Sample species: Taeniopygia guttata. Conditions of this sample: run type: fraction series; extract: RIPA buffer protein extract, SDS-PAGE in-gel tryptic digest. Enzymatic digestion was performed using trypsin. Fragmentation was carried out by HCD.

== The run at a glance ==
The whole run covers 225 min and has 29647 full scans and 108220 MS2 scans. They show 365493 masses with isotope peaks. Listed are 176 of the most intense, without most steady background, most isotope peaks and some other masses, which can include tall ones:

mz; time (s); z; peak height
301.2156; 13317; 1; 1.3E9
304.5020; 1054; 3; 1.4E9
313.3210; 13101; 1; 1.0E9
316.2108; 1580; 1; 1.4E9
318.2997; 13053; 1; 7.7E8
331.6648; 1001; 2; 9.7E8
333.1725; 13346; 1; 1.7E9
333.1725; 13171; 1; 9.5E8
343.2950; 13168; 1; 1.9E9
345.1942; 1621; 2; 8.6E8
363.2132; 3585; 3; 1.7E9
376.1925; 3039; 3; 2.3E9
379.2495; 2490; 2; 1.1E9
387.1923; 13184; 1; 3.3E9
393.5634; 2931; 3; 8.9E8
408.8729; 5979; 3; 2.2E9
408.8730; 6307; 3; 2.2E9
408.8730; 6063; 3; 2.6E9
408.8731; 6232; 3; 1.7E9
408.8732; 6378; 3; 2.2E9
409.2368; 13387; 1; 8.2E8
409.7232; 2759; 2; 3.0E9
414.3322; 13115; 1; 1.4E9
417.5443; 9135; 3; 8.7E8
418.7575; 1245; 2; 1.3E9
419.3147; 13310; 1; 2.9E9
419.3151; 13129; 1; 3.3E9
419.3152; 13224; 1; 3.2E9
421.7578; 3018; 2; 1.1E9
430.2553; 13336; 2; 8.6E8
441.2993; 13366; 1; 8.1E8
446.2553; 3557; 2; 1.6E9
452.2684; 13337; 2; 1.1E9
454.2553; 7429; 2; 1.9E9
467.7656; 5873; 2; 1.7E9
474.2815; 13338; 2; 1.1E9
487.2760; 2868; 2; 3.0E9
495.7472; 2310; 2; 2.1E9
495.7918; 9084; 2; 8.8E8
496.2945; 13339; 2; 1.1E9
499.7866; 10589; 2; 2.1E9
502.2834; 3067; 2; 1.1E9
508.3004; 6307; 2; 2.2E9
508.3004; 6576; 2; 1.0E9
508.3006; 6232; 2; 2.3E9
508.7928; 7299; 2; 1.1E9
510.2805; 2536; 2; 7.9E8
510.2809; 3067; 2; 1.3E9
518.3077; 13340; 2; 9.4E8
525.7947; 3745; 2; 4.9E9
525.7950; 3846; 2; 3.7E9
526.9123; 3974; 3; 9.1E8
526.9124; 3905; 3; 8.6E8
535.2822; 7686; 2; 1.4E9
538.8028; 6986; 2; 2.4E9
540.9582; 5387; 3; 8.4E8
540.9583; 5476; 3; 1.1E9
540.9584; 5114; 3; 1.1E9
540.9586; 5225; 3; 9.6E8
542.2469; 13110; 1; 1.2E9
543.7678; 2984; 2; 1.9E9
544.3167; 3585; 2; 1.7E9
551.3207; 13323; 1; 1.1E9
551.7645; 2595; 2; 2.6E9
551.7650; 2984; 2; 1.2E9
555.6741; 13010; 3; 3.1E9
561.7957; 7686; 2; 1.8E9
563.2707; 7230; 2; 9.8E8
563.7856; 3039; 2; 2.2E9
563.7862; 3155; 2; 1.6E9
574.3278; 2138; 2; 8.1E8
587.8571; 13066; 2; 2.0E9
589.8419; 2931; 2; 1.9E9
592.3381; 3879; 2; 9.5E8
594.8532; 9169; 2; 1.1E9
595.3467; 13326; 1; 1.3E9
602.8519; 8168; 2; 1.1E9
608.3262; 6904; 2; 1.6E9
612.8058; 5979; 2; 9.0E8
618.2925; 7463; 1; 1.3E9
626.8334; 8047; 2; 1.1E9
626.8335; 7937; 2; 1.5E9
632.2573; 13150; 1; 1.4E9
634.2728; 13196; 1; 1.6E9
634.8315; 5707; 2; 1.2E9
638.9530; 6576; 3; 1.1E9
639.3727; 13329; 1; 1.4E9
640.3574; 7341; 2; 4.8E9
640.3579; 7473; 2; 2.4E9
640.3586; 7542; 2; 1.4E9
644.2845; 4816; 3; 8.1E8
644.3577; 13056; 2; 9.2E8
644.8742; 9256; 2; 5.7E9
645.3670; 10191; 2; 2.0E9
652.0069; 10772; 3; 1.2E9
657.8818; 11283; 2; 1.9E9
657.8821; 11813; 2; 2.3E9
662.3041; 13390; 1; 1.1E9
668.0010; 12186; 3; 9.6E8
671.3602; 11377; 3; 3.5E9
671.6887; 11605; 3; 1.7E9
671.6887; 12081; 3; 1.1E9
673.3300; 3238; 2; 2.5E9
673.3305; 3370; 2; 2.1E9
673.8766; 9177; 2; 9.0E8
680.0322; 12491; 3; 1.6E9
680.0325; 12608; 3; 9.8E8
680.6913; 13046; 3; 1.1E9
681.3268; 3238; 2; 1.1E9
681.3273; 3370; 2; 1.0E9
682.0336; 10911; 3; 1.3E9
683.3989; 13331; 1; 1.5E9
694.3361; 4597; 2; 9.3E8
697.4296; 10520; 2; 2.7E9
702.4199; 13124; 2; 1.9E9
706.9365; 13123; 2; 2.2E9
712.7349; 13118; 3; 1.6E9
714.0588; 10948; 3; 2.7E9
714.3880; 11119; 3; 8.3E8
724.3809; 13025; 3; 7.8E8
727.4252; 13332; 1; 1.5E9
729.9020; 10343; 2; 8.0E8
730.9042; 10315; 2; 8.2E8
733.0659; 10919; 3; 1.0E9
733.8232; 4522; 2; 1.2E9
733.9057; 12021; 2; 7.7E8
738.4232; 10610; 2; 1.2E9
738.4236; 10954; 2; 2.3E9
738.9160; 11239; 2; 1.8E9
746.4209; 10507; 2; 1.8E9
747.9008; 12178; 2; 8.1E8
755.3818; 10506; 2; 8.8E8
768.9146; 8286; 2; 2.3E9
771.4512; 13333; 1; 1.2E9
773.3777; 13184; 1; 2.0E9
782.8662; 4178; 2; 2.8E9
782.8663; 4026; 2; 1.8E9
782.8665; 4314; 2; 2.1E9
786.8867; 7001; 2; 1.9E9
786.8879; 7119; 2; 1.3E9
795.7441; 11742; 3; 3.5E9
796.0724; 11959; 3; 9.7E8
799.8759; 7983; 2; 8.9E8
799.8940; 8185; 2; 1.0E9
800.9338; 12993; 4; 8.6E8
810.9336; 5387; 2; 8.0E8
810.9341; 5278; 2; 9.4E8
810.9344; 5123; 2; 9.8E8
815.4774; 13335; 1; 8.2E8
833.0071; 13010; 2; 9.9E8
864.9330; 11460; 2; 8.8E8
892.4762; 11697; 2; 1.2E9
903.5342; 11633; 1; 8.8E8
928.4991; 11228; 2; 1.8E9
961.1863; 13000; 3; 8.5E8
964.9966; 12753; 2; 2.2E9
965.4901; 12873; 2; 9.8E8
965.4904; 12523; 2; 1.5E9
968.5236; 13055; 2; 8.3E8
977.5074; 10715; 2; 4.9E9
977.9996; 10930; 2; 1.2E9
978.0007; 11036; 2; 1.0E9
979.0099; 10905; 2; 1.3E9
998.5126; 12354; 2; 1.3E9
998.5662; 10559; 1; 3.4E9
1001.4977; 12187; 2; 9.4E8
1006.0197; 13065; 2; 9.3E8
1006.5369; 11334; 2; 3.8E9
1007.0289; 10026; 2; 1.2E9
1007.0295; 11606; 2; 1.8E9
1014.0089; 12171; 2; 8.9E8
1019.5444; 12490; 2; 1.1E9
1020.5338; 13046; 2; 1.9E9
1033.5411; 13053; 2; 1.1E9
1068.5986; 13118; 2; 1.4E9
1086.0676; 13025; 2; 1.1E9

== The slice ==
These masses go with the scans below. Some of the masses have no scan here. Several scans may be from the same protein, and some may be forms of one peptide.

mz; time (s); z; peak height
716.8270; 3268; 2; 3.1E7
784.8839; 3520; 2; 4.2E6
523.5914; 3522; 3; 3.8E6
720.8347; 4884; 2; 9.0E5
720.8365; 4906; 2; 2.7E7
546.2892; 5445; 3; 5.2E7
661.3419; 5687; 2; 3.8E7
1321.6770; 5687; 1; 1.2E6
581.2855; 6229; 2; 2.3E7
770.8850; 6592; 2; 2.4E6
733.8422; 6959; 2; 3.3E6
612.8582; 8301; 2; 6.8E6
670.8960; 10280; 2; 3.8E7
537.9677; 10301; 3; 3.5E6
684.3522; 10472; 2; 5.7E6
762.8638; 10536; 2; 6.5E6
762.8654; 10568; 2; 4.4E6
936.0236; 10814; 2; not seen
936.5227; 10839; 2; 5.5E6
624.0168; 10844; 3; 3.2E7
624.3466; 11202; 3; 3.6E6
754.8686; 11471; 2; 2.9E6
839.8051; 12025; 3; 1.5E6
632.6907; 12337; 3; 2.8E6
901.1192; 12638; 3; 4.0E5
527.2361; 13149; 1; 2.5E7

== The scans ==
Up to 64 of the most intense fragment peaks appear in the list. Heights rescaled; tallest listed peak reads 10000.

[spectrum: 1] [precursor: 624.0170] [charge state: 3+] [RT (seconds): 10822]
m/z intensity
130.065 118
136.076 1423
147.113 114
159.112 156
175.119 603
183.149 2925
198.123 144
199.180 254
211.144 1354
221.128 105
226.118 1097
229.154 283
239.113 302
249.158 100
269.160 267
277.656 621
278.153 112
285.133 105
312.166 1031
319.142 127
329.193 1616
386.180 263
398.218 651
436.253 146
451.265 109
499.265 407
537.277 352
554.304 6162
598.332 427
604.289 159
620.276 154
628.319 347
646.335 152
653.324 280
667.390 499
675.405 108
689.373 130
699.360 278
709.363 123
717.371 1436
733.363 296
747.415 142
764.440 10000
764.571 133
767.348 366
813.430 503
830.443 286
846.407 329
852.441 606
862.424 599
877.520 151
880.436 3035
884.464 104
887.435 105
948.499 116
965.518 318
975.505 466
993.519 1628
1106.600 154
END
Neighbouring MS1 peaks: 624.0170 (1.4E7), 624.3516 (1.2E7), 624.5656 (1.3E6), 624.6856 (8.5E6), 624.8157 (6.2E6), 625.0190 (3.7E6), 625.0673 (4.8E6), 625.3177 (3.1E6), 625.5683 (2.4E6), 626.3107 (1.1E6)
Possible peptides:
1. IFHTFAYLIPLPQPGR	0.99
Source protein: Microsomal glutathione S-transferase 1 (MGST1, B5G0B4)
Fragment annotation: Y immonium at 136.076; y1 at 175.119; int(IP-CO) at 183.149; int(PQ-CO) at 198.123; int(IP) at 211.144; int(PQ) at 226.118; int(HT) at 239.113; y5^2 at 277.656; int(FH) at 285.133; y3-NH3 at 312.166; y3 at 329.193; int(FHT) at 386.180; b3 at 398.218; int(PLPQ) at 436.253; b4 at 499.265; y5-NH3 at 537.277; y5 at 554.304; b5-H2O at 628.319; b5 at 646.335; y6 at 667.390; a6 at 689.373; b6-H2O at 699.360; b6 at 717.371; y7-NH3 at 747.415; y7 at 764.440; a7 at 852.441; b7-H2O at 862.424; y8 at 877.520; b7 at 880.436; a8 at 965.518; b8-H2O at 975.505; b8 at 993.519; b9 at 1106.600

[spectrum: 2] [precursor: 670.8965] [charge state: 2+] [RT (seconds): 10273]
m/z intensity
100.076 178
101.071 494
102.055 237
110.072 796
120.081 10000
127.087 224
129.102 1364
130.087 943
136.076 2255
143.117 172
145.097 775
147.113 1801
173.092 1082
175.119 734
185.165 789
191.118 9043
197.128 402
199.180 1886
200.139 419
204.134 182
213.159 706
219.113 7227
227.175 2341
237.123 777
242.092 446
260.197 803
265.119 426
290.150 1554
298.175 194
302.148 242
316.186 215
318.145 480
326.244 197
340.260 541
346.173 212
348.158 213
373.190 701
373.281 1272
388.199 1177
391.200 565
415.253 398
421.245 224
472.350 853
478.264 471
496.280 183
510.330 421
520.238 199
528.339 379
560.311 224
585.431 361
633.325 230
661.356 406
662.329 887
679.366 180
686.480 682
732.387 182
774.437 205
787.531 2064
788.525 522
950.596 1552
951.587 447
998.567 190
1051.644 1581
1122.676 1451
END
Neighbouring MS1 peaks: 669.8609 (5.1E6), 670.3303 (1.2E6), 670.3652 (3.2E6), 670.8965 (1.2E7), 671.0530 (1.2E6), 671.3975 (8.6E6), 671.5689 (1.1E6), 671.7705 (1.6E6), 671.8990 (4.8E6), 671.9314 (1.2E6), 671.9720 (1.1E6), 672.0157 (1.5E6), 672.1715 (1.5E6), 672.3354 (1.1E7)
Possible peptides:
1. AFATYTTIVLLK	0.99
Source protein: Microsomal glutathione S-transferase 1 (MGST1, B5G0B4)
Fragment annotation: F immonium at 120.081; y1-H2O at 129.102; y1-NH3 at 130.087; Y immonium at 136.076; int(AT-CO) at 145.097; y1 at 147.113; int(AT) at 173.092; int(IV-CO) at 185.165; a2 at 191.118; int(LL-CO) at 199.180; int(IV) at 213.159; b2 at 219.113; int(LL) at 227.175; int(TY-CO) at 237.123; y2 at 260.197; int(TY) at 265.119; b3 at 290.150; int(TTI-H2O) at 298.175; int(TTI) at 316.186; int(IVL) at 326.244; b4-H2O at 373.190; y3 at 373.281; b4 at 391.200; int(TTIV) at 415.253; y4 at 472.350; y5 at 585.431; y6 at 686.480; y7 at 787.531; y8 at 950.596; y9 at 1051.644; y10 at 1122.676

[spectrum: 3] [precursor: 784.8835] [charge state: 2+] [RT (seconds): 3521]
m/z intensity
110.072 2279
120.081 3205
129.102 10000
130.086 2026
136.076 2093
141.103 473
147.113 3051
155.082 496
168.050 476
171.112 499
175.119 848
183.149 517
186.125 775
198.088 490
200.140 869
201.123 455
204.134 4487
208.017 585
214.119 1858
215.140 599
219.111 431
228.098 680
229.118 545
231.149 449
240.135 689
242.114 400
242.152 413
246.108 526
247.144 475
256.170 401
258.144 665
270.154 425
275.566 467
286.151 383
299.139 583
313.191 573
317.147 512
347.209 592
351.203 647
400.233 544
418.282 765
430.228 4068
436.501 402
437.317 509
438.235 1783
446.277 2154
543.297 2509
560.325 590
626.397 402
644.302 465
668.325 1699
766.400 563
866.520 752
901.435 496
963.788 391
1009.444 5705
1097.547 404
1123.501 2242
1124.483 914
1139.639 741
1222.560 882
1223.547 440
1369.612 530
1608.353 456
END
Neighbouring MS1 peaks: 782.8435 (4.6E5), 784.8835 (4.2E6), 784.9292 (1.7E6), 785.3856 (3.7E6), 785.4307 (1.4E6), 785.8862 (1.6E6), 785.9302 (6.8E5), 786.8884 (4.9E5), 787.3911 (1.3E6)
Possible peptides:
1. KAFVNPEDTESFGK	0.99
Source protein: Microsomal glutathione S-transferase 1 (MGST1, B5G0B4)
Fragment annotation: F immonium at 120.081; y1-H2O at 129.102; y1-NH3 at 130.086; y1 at 147.113; y2-H2O at 186.125; b2 at 200.140; y2 at 204.134; int(VN) at 214.119; int(AF) at 219.111; int(FV) at 247.144; b3 at 347.209; y3 at 351.203; a4 at 418.282; y4 at 438.235; b4 at 446.277; b5-NH3 at 543.297; b5 at 560.325; y6 at 668.325; b8 at 901.435; y9 at 1009.444; y10 at 1123.501; y11 at 1222.560

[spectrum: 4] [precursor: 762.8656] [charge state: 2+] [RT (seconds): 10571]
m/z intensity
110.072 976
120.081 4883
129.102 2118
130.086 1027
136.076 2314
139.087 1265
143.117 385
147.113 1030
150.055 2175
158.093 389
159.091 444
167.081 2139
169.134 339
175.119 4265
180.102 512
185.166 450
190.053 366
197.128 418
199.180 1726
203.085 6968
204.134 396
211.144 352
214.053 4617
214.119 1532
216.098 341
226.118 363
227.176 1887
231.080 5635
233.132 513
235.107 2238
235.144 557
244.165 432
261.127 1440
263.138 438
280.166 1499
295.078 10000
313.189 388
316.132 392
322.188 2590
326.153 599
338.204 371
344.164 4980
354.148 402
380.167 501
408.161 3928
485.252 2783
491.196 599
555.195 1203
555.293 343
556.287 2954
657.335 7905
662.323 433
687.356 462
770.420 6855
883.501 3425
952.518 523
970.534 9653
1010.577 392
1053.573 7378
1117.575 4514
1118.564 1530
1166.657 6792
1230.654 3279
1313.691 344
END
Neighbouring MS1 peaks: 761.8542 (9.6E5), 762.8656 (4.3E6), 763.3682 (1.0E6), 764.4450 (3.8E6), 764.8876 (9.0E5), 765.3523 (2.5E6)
Possible peptides:
1. MM[Dioxidation]LM[Oxidation]SLITAYFR	0.55
2. M[Dioxidation]MLM[Oxidation]SLITAYFR	0.35
The peaks do not settle the modification site.
Source protein: Microsomal glutathione S-transferase 1 (MGST1, B5G0B4)
Fragment annotation under the best match: F immonium at 120.081; Y immonium at 136.076; y1-NH3 at 158.093; y1 at 175.119; int(LI-CO) at 199.180; int(LI) at 227.176; int(LM[Oxidation]-CO) at 233.132; int(AY) at 235.107; int(LM[Oxidation]) at 261.127; b2 at 295.078; y2 at 322.188; a3 at 380.167; b3 at 408.161; y3 at 485.252; b4-CH4SO at 491.196; b4 at 555.195; y4 at 556.287; y5 at 657.335; y6 at 770.420; y7 at 883.501; y8-H2O at 952.518; y8 at 970.534; y9-CH4SO at 1053.573; y9 at 1117.575; y10-CH4SO at 1166.657; y10 at 1230.654

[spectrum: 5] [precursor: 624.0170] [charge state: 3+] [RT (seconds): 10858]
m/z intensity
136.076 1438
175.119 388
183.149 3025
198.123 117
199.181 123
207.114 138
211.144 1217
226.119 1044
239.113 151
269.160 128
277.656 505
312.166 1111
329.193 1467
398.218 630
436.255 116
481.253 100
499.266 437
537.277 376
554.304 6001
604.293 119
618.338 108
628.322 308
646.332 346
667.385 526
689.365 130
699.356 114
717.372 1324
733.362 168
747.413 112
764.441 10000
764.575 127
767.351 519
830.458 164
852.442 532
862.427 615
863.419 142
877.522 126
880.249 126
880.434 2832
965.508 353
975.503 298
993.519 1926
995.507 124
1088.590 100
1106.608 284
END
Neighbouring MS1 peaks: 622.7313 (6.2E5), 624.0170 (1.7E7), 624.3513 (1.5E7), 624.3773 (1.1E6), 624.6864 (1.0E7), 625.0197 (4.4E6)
Same precursor as scan 1. Recurring here: that scan's b9, y1, y3, y5, y5^2, y6, y7 and y8.
Possible peptides:
1. IFHTFAYLIPLPQPGR	0.99
Source protein: Microsomal glutathione S-transferase 1 (MGST1, B5G0B4)
Fragment annotation: Y immonium at 136.076; y1 at 175.119; int(IP-CO) at 183.149; int(PQ-CO) at 198.123; int(IP) at 211.144; int(PQ) at 226.119; int(HT) at 239.113; y5^2 at 277.656; y3-NH3 at 312.166; y3 at 329.193; b3 at 398.218; int(PLPQ) at 436.255; b4-H2O at 481.253; b4 at 499.266; y5-NH3 at 537.277; y5 at 554.304; prec-NH3^3 at 618.338; b5-H2O at 628.322; b5 at 646.332; y6 at 667.385; b6-H2O at 699.356; b6 at 717.372; y7-NH3 at 747.413; y7 at 764.441; a7 at 852.442; b7-H2O at 862.427; y8 at 877.522; b7 at 880.434; b8-H2O at 975.503; b8 at 993.519; b9-H2O at 1088.590; b9 at 1106.608

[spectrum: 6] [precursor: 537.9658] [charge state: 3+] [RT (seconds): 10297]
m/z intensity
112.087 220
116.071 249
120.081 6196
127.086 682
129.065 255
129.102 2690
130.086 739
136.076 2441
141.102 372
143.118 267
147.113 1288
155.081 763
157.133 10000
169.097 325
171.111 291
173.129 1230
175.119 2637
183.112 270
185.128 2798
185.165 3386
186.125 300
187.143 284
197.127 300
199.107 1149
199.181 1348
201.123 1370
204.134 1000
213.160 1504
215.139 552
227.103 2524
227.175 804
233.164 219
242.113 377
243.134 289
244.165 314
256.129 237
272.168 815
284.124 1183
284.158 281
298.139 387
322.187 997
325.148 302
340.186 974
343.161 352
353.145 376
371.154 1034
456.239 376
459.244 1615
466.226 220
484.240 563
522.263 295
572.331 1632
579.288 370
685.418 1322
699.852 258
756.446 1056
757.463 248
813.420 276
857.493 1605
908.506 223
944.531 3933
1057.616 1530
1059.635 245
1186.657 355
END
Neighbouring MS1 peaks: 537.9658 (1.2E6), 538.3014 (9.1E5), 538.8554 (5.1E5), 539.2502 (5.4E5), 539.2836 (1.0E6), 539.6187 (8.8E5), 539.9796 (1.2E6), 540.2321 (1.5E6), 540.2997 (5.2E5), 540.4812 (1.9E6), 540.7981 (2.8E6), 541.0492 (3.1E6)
Possible peptides:
1. ALSGPELSTALLHFR	0.99
Source protein: Microsomal glutathione S-transferase 1 (MGST1, B5G0B4)
Fragment annotation: R-NH3 immonium at 112.087; F immonium at 120.081; int(GP-CO) at 127.086; int(GP) at 155.081; a2 at 157.133; int(LS-CO) at 173.129; y1 at 175.119; int(LS-H2O) at 183.112; b2 at 185.128; int(PE-CO) at 199.107; int(LL-CO) at 199.181; int(LS) at 201.123; int(EL-CO) at 215.139; int(PE) at 227.103; int(LL) at 227.175; int(SGP) at 242.113; int(EL) at 243.134; a3 at 244.165; int(GPE) at 284.124; y2 at 322.187; int(PEL) at 340.186; int(SGPE) at 371.154; y3 at 459.244; y4 at 572.331; y5 at 685.418; y6 at 756.446; y7 at 857.493; y8 at 944.531; y9 at 1057.616; y10 at 1186.657

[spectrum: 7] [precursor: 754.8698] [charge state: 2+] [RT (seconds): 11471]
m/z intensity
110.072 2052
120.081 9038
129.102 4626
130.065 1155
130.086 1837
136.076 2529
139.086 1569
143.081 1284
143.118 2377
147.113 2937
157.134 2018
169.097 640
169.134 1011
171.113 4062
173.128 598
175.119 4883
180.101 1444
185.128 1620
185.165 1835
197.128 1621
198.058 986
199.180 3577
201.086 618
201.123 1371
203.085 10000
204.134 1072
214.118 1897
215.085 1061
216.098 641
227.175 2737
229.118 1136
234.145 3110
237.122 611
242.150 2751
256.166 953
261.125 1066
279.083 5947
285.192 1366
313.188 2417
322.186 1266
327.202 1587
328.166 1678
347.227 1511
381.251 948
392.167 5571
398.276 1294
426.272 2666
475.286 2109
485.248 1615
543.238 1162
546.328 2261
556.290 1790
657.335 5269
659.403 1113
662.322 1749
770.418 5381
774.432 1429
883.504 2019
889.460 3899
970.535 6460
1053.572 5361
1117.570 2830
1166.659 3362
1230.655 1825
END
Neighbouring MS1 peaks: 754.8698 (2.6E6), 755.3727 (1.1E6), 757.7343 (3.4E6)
Possible peptides:
1. M[Oxidation]MLM[Oxidation]SLITAYFR	0.55
2. MM[Oxidation]LM[Oxidation]SLITAYFR	0.40
The peaks do not settle the modification site.
Source protein: Microsomal glutathione S-transferase 1 (MGST1, B5G0B4)
Fragment annotation under the best match: F immonium at 120.081; Y immonium at 136.076; y1 at 175.119; b2-CH4SO at 215.085; b2 at 279.083; y2 at 322.186; b3-CH4SO at 328.166; b3 at 392.167; y3 at 485.248; y4 at 556.290; y5 at 657.335; y6 at 770.418; y7 at 883.504; y8 at 970.535; y9-CH4SO at 1053.572; y9 at 1117.570; y10-CH4SO at 1166.659; y10 at 1230.655

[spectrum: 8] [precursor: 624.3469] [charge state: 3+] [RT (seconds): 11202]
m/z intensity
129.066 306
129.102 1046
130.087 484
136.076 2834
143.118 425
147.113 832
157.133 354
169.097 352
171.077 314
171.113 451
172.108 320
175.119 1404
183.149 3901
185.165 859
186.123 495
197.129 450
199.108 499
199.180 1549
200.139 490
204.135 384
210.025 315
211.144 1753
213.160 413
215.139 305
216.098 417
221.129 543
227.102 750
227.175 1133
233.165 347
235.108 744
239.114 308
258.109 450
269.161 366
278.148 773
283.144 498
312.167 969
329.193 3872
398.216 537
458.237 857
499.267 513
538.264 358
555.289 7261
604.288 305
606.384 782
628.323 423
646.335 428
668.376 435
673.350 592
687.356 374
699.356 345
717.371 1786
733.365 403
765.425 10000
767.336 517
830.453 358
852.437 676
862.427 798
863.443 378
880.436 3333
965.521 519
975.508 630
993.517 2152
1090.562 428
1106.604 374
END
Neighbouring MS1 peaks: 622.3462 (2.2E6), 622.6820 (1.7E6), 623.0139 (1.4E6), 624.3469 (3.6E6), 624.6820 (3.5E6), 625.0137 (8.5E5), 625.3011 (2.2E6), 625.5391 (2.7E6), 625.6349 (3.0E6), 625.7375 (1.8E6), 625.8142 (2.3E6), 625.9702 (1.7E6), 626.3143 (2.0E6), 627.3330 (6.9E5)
Against scan 1, the neutral mass is about 0.99 Da heavier. The peaks in common include that scan's b4, b5, b6, b7, b8, b9, y1 and y3. Moved by the same mass, divided by the ion's charge: scan 1's y5 to 555.289, y5^2 to 278.148, y6 to 668.376, y7 to 765.425.
Possible peptides:
1. IFHTFAYLIPLPQ[Deamidated]PGR	0.99
Source protein: Microsomal glutathione S-transferase 1 (MGST1, B5G0B4)
Fragment annotation: Y immonium at 136.076; y1 at 175.119; int(IP-CO) at 183.149; int(PQ[Deamidated]-CO) at 199.108; int(LI-CO) at 199.180; int(IP) at 211.144; int(PQ[Deamidated]) at 227.102; int(LI) at 227.175; a2 at 233.165; int(AY) at 235.108; int(HT) at 239.114; y5^2 at 278.148; y3-NH3 at 312.167; y3 at 329.193; b3 at 398.216; y4 at 458.237; b4 at 499.267; y5-NH3 at 538.264; y5 at 555.289; b5-H2O at 628.323; b5 at 646.335; y6 at 668.376; b6-H2O at 699.356; b6 at 717.371; y7 at 765.425; a7 at 852.437; b7-H2O at 862.427; b7 at 880.436; a8 at 965.521; b8-H2O at 975.508; b8 at 993.517; b9 at 1106.604

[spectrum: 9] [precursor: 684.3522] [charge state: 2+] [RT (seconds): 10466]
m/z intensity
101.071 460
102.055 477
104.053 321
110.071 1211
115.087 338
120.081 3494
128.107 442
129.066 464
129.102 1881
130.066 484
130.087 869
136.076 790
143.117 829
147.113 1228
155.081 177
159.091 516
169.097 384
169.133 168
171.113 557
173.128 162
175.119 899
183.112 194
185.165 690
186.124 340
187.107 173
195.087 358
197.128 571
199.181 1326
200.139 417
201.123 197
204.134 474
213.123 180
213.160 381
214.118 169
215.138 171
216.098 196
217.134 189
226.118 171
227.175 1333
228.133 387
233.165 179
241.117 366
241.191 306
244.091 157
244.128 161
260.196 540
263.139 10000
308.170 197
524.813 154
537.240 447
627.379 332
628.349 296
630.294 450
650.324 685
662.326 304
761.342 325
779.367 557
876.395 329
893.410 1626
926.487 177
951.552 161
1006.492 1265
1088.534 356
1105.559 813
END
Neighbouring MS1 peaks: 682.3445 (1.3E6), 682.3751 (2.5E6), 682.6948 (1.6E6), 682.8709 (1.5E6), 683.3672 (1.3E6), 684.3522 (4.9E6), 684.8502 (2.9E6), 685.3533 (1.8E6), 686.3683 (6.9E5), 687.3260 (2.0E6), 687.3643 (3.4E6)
Possible peptides:
1. GHLNDLENIVPF	0.99
Source protein: Microsomal glutathione S-transferase 1 (MGST1, B5G0B4)
Fragment annotation: E immonium at 102.055; H immonium at 110.071; F immonium at 120.081; int(VP-CO) at 169.133; int(IV-CO) at 185.165; b2 at 195.087; int(VP) at 197.128; int(LN-CO) at 200.139; int(IV) at 213.160; int(EN-CO) at 216.098; int(LN) at 228.133; int(EN) at 244.091; y2 at 263.139; b3 at 308.170; b5 at 537.240; b6 at 650.324; b7 at 779.367; b8 at 893.410; b9 at 1006.492; b10-NH3 at 1088.534; b10 at 1105.559

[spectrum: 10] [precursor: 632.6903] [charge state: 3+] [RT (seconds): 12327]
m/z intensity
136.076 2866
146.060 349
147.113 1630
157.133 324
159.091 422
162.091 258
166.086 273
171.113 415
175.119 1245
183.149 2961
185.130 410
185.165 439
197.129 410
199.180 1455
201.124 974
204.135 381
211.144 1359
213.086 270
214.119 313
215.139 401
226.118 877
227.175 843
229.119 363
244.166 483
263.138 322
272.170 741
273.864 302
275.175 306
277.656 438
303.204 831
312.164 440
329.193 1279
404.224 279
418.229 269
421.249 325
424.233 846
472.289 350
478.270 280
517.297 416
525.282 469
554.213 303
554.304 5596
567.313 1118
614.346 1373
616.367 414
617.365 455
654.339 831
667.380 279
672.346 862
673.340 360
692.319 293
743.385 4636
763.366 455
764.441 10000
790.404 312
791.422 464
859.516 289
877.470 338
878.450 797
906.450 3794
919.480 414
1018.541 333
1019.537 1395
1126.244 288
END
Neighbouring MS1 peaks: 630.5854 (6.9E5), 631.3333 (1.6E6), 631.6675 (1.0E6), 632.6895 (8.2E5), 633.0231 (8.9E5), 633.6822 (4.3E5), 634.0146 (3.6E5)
Relative to scan 1, this peptide measures about 26.02 Da heavier. Shared peaks include scan 1's y1, y3, y5, y5^2 and y7. Moved by the same mass: that scan's b3 to 424.233, b4 to 525.282, b5 to 672.346, b6 to 743.385, b7 to 906.450.
Possible peptides:
1. [Delta:H(2)C(2)]-IFHTFAYLIPLPQPGR	0.85
2. something else	0.15
Source protein: Microsomal glutathione S-transferase 1 (MGST1, B5G0B4)
Fragment annotation: Y immonium at 136.076; y1 at 175.119; int(IP-CO) at 183.149; int(LI-CO) at 199.180; int(IP) at 211.144; int(PQ) at 226.118; int(LI) at 227.175; y5^2 at 277.656; y3-NH3 at 312.164; y3 at 329.193; b3 at 424.233; b4 at 525.282; y5 at 554.304; b5-H2O at 654.339; b5 at 672.346; b6 at 743.385; y7 at 764.441; a7 at 878.450; b7 at 906.450; b8 at 1019.537

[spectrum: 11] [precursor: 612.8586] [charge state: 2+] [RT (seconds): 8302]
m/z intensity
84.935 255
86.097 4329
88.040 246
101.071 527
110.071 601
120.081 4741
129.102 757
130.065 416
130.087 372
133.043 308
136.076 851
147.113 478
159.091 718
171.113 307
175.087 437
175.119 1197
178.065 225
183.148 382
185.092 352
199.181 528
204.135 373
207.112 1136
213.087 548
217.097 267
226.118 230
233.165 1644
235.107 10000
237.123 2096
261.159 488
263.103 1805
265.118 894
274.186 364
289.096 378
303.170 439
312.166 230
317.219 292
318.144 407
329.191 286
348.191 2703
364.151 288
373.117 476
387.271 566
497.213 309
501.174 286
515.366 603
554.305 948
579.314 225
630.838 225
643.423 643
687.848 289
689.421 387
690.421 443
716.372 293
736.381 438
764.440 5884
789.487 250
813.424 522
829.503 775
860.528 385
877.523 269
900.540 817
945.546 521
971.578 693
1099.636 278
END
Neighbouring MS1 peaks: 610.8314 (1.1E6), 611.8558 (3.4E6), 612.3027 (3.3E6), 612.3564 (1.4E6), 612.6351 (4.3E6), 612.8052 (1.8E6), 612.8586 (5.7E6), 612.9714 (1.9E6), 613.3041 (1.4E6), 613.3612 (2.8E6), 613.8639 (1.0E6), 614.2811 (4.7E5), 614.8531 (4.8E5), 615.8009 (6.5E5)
Against scan 1, this peptide measures about 645.33 Da lighter. Recurring here: scan 1's y1, y3, y5, y7 and y8. Shifted by that mass: that scan's b7 to 235.107 (b2 here), b8 to 348.191 (b3 here).
Possible peptides:
1. AYLIPLPQPGR	0.99
Source protein: Microsomal glutathione S-transferase 1 (MGST1, B5G0B4)
Fragment annotation: L/I immonium at 86.097; Q immonium at 101.071; Y immonium at 136.076; y1 at 175.119; a2 at 207.112; b2-H2O at 217.097; int(PQ) at 226.118; b2 at 235.107; y3-NH3 at 312.166; y3 at 329.191; b3 at 348.191; y5 at 554.305; y7 at 764.440; y8 at 877.523

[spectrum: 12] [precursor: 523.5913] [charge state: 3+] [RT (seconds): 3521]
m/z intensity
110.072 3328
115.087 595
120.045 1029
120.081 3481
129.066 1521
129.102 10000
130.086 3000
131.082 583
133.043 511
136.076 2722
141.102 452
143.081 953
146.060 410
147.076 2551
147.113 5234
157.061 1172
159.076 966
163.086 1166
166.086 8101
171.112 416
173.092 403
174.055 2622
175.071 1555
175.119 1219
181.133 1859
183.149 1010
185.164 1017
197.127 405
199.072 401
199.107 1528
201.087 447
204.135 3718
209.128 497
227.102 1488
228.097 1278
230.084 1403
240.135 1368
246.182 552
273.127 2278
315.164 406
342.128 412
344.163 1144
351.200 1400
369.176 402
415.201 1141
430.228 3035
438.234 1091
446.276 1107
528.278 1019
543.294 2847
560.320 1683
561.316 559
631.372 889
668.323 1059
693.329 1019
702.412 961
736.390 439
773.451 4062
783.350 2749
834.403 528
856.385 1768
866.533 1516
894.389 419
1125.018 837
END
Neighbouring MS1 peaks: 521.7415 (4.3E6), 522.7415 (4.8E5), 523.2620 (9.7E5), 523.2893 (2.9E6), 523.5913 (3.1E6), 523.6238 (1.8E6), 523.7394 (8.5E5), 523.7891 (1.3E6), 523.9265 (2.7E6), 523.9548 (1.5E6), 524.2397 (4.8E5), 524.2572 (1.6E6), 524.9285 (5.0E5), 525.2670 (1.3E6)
The same neutral mass as scan 3, at another charge and at about the same time. The peaks in common include that scan's b4, b5, y1, y2, y3, y4 and y6.
Possible peptides:
1. KAFVNPEDTESFGK	0.99
Source protein: Microsomal glutathione S-transferase 1 (MGST1, B5G0B4)
Fragment annotation: F immonium at 120.081; y1-H2O at 129.102; y1-NH3 at 130.086; y1 at 147.113; y2 at 204.135; int(PED) at 342.128; y3 at 351.200; y4 at 438.234; b4 at 446.276; b5-NH3 at 543.294; b5 at 560.320; y6 at 668.323; y7 at 783.350; y8-H2O at 894.389

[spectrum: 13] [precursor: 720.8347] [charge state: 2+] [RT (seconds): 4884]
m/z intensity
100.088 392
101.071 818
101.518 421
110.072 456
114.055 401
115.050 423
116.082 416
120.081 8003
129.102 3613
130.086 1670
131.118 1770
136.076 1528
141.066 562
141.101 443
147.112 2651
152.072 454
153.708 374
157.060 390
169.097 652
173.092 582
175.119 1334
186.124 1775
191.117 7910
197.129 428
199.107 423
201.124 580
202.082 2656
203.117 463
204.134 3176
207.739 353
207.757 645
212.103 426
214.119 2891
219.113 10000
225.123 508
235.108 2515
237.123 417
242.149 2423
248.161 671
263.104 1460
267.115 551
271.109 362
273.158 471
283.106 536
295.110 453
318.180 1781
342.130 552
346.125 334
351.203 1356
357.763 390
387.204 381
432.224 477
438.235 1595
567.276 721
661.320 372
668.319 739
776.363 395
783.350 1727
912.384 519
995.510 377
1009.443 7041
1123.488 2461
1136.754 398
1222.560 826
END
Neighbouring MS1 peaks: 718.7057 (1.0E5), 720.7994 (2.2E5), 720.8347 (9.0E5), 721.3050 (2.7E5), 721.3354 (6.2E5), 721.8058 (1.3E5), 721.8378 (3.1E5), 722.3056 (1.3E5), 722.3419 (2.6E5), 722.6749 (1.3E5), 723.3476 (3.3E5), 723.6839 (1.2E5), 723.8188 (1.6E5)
Compared with scan 12, the neutral mass is about 128.10 Da lighter. Recurring here: that scan's y1, y2, y3, y4, y6 and y7. Moved by the same mass: scan 12's b4 to 318.180 (b3 here), b5 to 432.224 (b4 here).
Possible peptides:
1. AFVNPEDTESFGK	0.99
Source protein: Microsomal glutathione S-transferase 1 (MGST1, B5G0B4)
Fragment annotation: F immonium at 120.081; y1-H2O at 129.102; y1-NH3 at 130.086; y1 at 147.112; y2-H2O at 186.124; a2 at 191.117; y2 at 204.134; int(NP) at 212.103; int(VN) at 214.119; b2 at 219.113; int(SF) at 235.108; b3 at 318.180; int(PED) at 342.130; int(EDT) at 346.125; y3 at 351.203; b4 at 432.224; y4 at 438.235; y5 at 567.276; y6 at 668.319; y7 at 783.350; y8 at 912.384; y9 at 1009.443; y10 at 1123.488; y11 at 1222.560

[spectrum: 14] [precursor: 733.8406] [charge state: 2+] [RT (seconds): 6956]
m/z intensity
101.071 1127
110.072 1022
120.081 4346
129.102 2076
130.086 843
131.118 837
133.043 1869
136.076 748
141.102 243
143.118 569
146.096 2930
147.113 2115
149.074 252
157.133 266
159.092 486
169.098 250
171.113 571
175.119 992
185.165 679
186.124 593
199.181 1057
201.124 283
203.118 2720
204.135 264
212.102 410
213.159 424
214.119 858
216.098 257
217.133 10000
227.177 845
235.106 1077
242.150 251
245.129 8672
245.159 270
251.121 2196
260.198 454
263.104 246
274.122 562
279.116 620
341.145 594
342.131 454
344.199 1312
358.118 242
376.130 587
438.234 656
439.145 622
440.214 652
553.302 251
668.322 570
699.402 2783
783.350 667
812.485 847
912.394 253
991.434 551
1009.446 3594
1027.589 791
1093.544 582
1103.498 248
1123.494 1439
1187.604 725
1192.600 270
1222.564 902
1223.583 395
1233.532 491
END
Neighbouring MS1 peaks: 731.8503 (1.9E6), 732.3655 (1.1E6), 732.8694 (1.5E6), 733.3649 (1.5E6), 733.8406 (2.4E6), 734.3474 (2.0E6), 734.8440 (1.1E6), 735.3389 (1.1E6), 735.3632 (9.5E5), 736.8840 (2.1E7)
Relative to scan 13, this peptide measures about 26.01 Da heavier. Shared peaks include that scan's y2, y4, y6, y7, y8, y9, y10 and y11. Moved by the same mass: scan 13's b2 to 245.129, b3 to 344.199.
Possible peptides:
1. [Delta:H(2)C(2)]-AFVNPEDTESFGK	0.85
2. something else	0.15
Source protein: Microsomal glutathione S-transferase 1 (MGST1, B5G0B4)
Fragment annotation: F immonium at 120.081; y1-H2O at 129.102; y1-NH3 at 130.086; y1 at 147.113; y2-H2O at 186.124; y2 at 204.135; int(NP) at 212.102; int(VN) at 214.119; a2 at 217.133; int(SF) at 235.106; b2 at 245.129; int(NPE) at 341.145; int(PED) at 342.131; b3 at 344.199; y4 at 438.234; int(VNPE) at 440.214; y6 at 668.322; y7 at 783.350; y8 at 912.394; y9-H2O at 991.434; y9 at 1009.446; y10 at 1123.494; y11 at 1222.564

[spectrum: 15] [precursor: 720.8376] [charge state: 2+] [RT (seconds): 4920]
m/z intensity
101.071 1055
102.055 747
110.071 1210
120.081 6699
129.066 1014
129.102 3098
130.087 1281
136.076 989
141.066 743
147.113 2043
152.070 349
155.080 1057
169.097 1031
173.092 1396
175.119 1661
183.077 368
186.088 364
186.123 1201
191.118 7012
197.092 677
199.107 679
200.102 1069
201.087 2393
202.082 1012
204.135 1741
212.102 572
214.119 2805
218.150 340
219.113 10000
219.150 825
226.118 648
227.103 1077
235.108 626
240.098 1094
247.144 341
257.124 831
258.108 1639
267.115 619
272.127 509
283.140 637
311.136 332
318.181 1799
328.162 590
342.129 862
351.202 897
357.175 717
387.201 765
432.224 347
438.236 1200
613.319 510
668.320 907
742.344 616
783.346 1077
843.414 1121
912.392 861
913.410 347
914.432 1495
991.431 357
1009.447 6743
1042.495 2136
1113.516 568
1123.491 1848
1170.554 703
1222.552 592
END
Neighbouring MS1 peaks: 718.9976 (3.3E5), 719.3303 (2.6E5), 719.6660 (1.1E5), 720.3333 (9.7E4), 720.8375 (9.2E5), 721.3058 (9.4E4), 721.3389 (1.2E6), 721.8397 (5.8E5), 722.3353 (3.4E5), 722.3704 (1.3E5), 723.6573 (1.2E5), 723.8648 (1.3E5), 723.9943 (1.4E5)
Same precursor as scan 13. The peaks in common include scan 13's y3, y4, y6, y7, y8, y9, y10 and y11.
Possible peptides:
1. AFVNPEDTESFGK	0.99
Source protein: Microsomal glutathione S-transferase 1 (MGST1, B5G0B4)
Fragment annotation: E immonium at 102.055; F immonium at 120.081; y1-H2O at 129.102; y1-NH3 at 130.087; y1 at 147.113; y2-H2O at 186.123; a2 at 191.118; int(PE-CO) at 199.107; y2 at 204.135; int(NP) at 212.102; int(VN) at 214.119; b2 at 219.113; int(FV-CO) at 219.150; int(PE) at 227.103; int(SF) at 235.108; int(FV) at 247.144; b3 at 318.181; int(PED) at 342.129; y3 at 351.202; b4 at 432.224; y4 at 438.236; y6 at 668.320; y7 at 783.346; y8 at 912.392; y9-H2O at 991.431; y9 at 1009.447; y10 at 1123.491; y11 at 1222.552

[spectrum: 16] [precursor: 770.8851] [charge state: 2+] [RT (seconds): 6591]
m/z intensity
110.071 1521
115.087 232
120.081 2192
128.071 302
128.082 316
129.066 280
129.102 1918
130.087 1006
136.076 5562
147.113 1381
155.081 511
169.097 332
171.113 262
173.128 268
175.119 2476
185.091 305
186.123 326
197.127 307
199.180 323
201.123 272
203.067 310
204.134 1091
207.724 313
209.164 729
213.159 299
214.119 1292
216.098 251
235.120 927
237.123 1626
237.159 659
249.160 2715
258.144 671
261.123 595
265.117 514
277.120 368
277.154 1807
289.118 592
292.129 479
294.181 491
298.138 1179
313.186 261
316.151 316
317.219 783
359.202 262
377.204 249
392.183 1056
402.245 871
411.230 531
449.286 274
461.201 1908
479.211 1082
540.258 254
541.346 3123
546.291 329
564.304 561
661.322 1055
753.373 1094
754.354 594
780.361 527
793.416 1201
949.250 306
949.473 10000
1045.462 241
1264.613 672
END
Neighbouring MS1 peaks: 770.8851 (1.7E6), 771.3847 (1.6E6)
Possible peptides:
1. YLDSIPSGQYLER	0.90
Source protein: Cyclin dependent kinase 1 (CDK1, H0Z4J5)
Fragment annotation: Y immonium at 136.076; int(SI-CO) at 173.128; y1 at 175.119; int(PS) at 185.091; int(SI) at 201.123; int(DS) at 203.067; a2 at 249.160; b2 at 277.154; int(QY) at 292.129; int(LDS-H2O) at 298.138; int(LDS) at 316.151; b3 at 392.183; b4-H2O at 461.201; b4 at 479.211; y8 at 949.473; y11 at 1264.613

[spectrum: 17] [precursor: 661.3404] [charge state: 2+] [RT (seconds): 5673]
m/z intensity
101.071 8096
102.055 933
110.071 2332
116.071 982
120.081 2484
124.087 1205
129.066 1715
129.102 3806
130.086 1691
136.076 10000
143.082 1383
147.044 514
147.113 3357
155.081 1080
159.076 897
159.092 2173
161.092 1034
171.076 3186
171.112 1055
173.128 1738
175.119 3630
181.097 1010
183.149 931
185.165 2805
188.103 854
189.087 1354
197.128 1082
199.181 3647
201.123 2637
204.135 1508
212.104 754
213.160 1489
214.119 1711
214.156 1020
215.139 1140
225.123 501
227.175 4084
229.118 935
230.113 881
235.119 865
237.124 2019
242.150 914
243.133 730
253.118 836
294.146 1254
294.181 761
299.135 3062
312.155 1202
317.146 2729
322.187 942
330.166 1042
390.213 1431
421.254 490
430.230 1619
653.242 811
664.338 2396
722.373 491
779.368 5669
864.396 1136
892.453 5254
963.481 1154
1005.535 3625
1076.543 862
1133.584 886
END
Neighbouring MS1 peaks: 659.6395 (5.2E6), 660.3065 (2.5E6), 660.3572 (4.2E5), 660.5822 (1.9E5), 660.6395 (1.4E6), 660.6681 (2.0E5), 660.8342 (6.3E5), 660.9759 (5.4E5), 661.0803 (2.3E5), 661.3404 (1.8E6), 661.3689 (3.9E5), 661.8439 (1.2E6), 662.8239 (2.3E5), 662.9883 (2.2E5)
Possible peptides:
1. STQLIDNEVFR	0.99
Source protein: Microsomal glutathione S-transferase 1 (MGST1, B5G0B4)
Fragment annotation: Q immonium at 101.071; E immonium at 102.055; F immonium at 120.081; a2 at 161.092; b2-H2O at 171.076; y1 at 175.119; b2 at 189.087; b3-H2O at 299.135; b3 at 317.146; y2 at 322.187; y3 at 421.254; b4 at 430.230; y5 at 664.338; y6 at 779.368; y7 at 892.453; y8 at 1005.535; y9 at 1133.584

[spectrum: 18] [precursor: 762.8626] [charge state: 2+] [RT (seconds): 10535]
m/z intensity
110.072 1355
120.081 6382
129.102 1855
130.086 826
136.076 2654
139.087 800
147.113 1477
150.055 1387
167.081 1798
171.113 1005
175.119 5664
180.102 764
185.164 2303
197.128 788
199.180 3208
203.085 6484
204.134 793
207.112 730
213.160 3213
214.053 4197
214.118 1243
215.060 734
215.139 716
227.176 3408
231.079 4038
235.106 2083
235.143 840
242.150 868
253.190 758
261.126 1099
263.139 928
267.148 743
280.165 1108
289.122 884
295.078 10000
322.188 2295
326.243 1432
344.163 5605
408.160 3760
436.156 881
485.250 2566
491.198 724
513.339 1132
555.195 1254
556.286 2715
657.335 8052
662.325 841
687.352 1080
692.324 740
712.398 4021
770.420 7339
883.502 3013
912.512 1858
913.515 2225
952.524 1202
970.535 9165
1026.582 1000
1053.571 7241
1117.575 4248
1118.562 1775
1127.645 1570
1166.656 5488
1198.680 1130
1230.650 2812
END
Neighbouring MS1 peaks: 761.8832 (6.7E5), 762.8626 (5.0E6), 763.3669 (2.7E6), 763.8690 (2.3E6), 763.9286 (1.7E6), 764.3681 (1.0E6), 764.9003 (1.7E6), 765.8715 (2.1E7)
Possible peptides:
1. M[Dioxidation]MLM[Oxidation]SLITAYFR	0.50
2. MM[Dioxidation]LM[Oxidation]SLITAYFR	0.40
The peaks do not settle the modification site.
Source protein: Microsomal glutathione S-transferase 1 (MGST1, B5G0B4)
Fragment annotation under the best match: F immonium at 120.081; Y immonium at 136.076; y1 at 175.119; int(IT-H2O) at 197.128; int(LI-CO) at 199.180; int(AY-CO) at 207.112; int(IT) at 215.139; int(LI) at 227.176; int(AY) at 235.106; int(LM[Oxidation]) at 261.126; b2 at 295.078; y2 at 322.188; b3 at 408.160; y3 at 485.250; b4-CH4SO at 491.198; b4 at 555.195; y4 at 556.286; y5 at 657.335; y6 at 770.420; y7 at 883.502; y8-H2O at 952.524; y8 at 970.535; y9-CH4SO at 1053.571; y9 at 1117.575; y10-CH4SO at 1166.656; y10 at 1230.650

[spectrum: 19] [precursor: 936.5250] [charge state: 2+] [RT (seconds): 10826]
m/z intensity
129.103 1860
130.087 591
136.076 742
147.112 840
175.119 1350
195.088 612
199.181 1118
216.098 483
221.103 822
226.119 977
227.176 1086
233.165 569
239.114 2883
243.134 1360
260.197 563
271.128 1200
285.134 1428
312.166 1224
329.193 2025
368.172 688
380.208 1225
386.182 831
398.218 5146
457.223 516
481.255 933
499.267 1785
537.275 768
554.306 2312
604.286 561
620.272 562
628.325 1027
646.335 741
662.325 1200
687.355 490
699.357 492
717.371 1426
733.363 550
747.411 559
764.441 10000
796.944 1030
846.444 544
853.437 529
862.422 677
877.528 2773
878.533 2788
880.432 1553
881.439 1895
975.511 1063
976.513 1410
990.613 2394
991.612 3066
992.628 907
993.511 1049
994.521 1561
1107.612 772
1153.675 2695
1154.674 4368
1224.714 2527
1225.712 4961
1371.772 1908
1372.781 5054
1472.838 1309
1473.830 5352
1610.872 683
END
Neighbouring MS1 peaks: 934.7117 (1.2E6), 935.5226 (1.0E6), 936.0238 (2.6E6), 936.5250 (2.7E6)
Possible peptides:
1. IFHTFAYLIPLPQPGR via the M+2 peak	0.99
Source protein: Microsomal glutathione S-transferase 1 (MGST1, B5G0B4)
Fragment annotation: Y immonium at 136.076; y1 at 175.119; int(LI-CO) at 199.181; int(HT-H2O) at 221.103; int(PQ) at 226.119; int(LI) at 227.176; a2 at 233.165; int(HT) at 239.114; int(FH) at 285.134; y3-NH3 at 312.166; y3 at 329.193; int(FHT-H2O) at 368.172; b3-H2O at 380.208; int(FHT) at 386.182; b3 at 398.218; int(HTFA) at 457.223; b4-H2O at 481.255; b4 at 499.267; y5-NH3 at 537.275; y5 at 554.306; b5-H2O at 628.325; b5 at 646.335; b6-H2O at 699.357; b6 at 717.371; y7-NH3 at 747.411; y7 at 764.441; b7-H2O at 862.422; y8 at 877.528; y8 isotope at 878.533; b7 at 880.432; b7 isotope at 881.439; b8-H2O at 975.511; b8-H2O isotope at 976.513; y9 at 990.613; y9 isotope at 991.612; b8 at 993.511; b8 isotope at 994.521; y10 at 1153.675; y10 isotope at 1154.674; y11 at 1224.714; y11 isotope at 1225.712; y12 at 1371.772; y12 isotope at 1372.781; y13 at 1472.838; y13 isotope at 1473.830

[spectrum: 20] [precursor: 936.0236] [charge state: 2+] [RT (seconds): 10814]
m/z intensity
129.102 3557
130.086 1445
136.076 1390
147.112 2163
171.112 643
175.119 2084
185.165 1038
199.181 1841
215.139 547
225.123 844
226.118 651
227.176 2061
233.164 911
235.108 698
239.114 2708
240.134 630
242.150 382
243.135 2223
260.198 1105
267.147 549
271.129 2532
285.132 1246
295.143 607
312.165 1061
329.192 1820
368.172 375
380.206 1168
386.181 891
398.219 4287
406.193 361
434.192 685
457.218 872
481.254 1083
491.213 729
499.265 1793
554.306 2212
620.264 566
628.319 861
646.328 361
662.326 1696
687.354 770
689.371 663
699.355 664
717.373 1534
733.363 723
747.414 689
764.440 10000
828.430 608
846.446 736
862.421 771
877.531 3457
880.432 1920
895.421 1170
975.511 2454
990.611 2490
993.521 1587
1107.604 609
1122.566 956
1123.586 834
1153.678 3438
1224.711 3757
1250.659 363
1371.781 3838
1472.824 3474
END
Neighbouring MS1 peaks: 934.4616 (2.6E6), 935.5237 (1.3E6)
Possible peptides:
1. IFHTFAYLIPLPQPGR via the M+1 peak	0.99
Source protein: Microsomal glutathione S-transferase 1 (MGST1, B5G0B4)
Fragment annotation: Y immonium at 136.076; y1 at 175.119; int(LI-CO) at 199.181; int(PQ) at 226.118; int(LI) at 227.176; a2 at 233.164; int(AY) at 235.108; int(HT) at 239.114; int(FH) at 285.132; y3-NH3 at 312.165; y3 at 329.192; int(FHT-H2O) at 368.172; b3-H2O at 380.206; int(FHT) at 386.181; b3 at 398.219; int(HTFA) at 457.218; b4-H2O at 481.254; b4 at 499.265; y5 at 554.306; b5-H2O at 628.319; b5 at 646.328; b6-H2O at 699.355; b6 at 717.373; y7-NH3 at 747.414; y7 at 764.440; b7-H2O at 862.421; y8 at 877.531; b7 at 880.432; b8-H2O at 975.511; y9 at 990.611; b8 at 993.521; y10 at 1153.678; y11 at 1224.711; y12 at 1371.781; y13 at 1472.824

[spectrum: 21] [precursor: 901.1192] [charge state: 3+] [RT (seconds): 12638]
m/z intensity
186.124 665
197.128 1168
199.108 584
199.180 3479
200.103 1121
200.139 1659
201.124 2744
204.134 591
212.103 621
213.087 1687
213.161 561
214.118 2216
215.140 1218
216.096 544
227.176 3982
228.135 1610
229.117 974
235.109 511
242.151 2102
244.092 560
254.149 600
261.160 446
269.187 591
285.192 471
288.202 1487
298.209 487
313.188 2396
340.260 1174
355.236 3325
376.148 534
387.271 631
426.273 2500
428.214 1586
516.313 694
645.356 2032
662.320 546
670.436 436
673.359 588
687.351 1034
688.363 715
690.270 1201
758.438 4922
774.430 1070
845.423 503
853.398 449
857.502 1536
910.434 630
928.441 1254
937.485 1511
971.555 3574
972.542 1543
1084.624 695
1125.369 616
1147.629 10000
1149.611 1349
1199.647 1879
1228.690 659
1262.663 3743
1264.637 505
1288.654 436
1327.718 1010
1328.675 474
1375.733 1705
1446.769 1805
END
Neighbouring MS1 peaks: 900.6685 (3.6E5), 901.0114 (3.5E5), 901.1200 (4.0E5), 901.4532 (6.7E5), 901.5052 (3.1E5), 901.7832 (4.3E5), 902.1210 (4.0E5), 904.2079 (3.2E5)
Possible peptides:
1. GSLGSNDSPLPDYAQDLNVIEEVIR	0.90
Source protein: Dymeclin (DYM, A0A674HNC9)
Fragment annotation: y2 at 288.202; int(PDY) at 376.148; y3 at 387.271; int(AQDL) at 428.214; y4 at 516.313; y5 at 645.356; int(PDYAQD) at 690.270; y6 at 758.438; y7 at 857.502; b10-H2O at 910.434; b10 at 928.441; y8 at 971.555; y9 at 1084.624; y10 at 1199.647; y11 at 1327.718
Likely co-fragmented peptide: LLQALDPLYMIQNLR, charge 2, m/z 901.01; its peaks: b2 at 227.176; b3 at 355.236; b4 at 426.273; y6 at 774.430; y7 at 937.485; y9 at 1147.629; y11 at 1375.733; y12 at 1446.769

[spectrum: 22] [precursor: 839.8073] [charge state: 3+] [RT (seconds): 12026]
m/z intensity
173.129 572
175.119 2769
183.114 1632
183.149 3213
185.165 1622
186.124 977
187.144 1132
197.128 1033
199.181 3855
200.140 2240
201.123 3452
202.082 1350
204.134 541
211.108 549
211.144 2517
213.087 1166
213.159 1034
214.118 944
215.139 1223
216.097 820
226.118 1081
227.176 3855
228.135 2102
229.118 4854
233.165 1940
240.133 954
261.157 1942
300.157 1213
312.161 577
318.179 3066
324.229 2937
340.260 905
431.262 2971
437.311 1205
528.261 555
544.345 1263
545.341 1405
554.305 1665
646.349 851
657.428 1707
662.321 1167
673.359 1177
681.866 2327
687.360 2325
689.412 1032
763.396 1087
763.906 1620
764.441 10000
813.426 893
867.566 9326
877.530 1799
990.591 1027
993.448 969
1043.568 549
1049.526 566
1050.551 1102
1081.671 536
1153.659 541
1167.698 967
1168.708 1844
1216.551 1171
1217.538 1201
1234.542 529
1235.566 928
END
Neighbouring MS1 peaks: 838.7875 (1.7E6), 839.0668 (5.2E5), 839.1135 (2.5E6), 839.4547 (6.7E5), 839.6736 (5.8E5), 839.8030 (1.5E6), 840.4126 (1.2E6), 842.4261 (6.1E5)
Possible peptides:
1. IFTGARIFHTFAYLIPLPQPGR via the M+2 peak	0.90
Source protein: Microsomal glutathione S-transferase 1 (MGST1, B5G0B4)
Fragment annotation: y1 at 175.119; a2 at 233.165; b2 at 261.157; y3-NH3 at 312.161; int(LIP) at 324.229; int(LIPL) at 437.311; y5 at 554.305; b11^2 at 646.349; b12-NH3^2 at 673.359; b12^2 at 681.866; b13^2 at 763.396; y7 at 764.441; y8 at 877.530; y9 at 990.591; b9 at 1043.568; y10 at 1153.659

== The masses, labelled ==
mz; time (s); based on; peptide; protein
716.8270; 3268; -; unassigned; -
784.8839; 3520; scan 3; KAFVNPEDTESFGK; MGST1
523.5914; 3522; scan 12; KAFVNPEDTESFGK; MGST1
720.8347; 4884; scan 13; AFVNPEDTESFGK; MGST1
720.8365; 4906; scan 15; AFVNPEDTESFGK; MGST1
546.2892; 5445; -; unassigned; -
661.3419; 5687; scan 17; STQLIDNEVFR; MGST1
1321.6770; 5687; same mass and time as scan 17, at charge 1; STQLIDNEVFR; MGST1
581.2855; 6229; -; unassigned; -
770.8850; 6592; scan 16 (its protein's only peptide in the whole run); YLDSIPSGQYLER; CDK1 (rests on one peptide)
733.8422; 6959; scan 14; [Delta:H(2)C(2)]-AFVNPEDTESFGK; MGST1
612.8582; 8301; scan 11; AYLIPLPQPGR; MGST1
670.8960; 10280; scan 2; AFATYTTIVLLK; MGST1
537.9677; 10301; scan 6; ALSGPELSTALLHFR; MGST1
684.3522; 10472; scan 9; GHLNDLENIVPF; MGST1
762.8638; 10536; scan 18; M[Dioxidation]MLM[Oxidation]SLITAYFR (site uncertain); MGST1
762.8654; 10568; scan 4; MM[Dioxidation]LM[Oxidation]SLITAYFR (site uncertain); MGST1
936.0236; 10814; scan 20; IFHTFAYLIPLPQPGR via the M+1 peak; MGST1
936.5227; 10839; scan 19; IFHTFAYLIPLPQPGR via the M+2 peak; MGST1
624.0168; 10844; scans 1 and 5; IFHTFAYLIPLPQPGR; MGST1
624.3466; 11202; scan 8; IFHTFAYLIPLPQ[Deamidated]PGR; MGST1
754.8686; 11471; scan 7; M[Oxidation]MLM[Oxidation]SLITAYFR (site uncertain); MGST1
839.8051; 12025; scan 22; IFTGARIFHTFAYLIPLPQPGR via the M+2 peak; MGST1
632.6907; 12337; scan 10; [Delta:H(2)C(2)]-IFHTFAYLIPLPQPGR; MGST1
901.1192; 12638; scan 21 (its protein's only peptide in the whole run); GSLGSNDSPLPDYAQDLNVIEEVIR; DYM (rests on one peptide)
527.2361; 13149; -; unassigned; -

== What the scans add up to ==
- Scans 1, 2, 3, 4, 5, 6, 7, 8, 9, 10, 11, 12, 13, 14, 15, 17, 18, 19, 20 and 22: 10 peptides of Microsomal glutathione S-transferase 1 (MGST1, B5G0B4). These scans cover residues 4-38, 42-55, 75-86 and 94-130 of its 155 residues.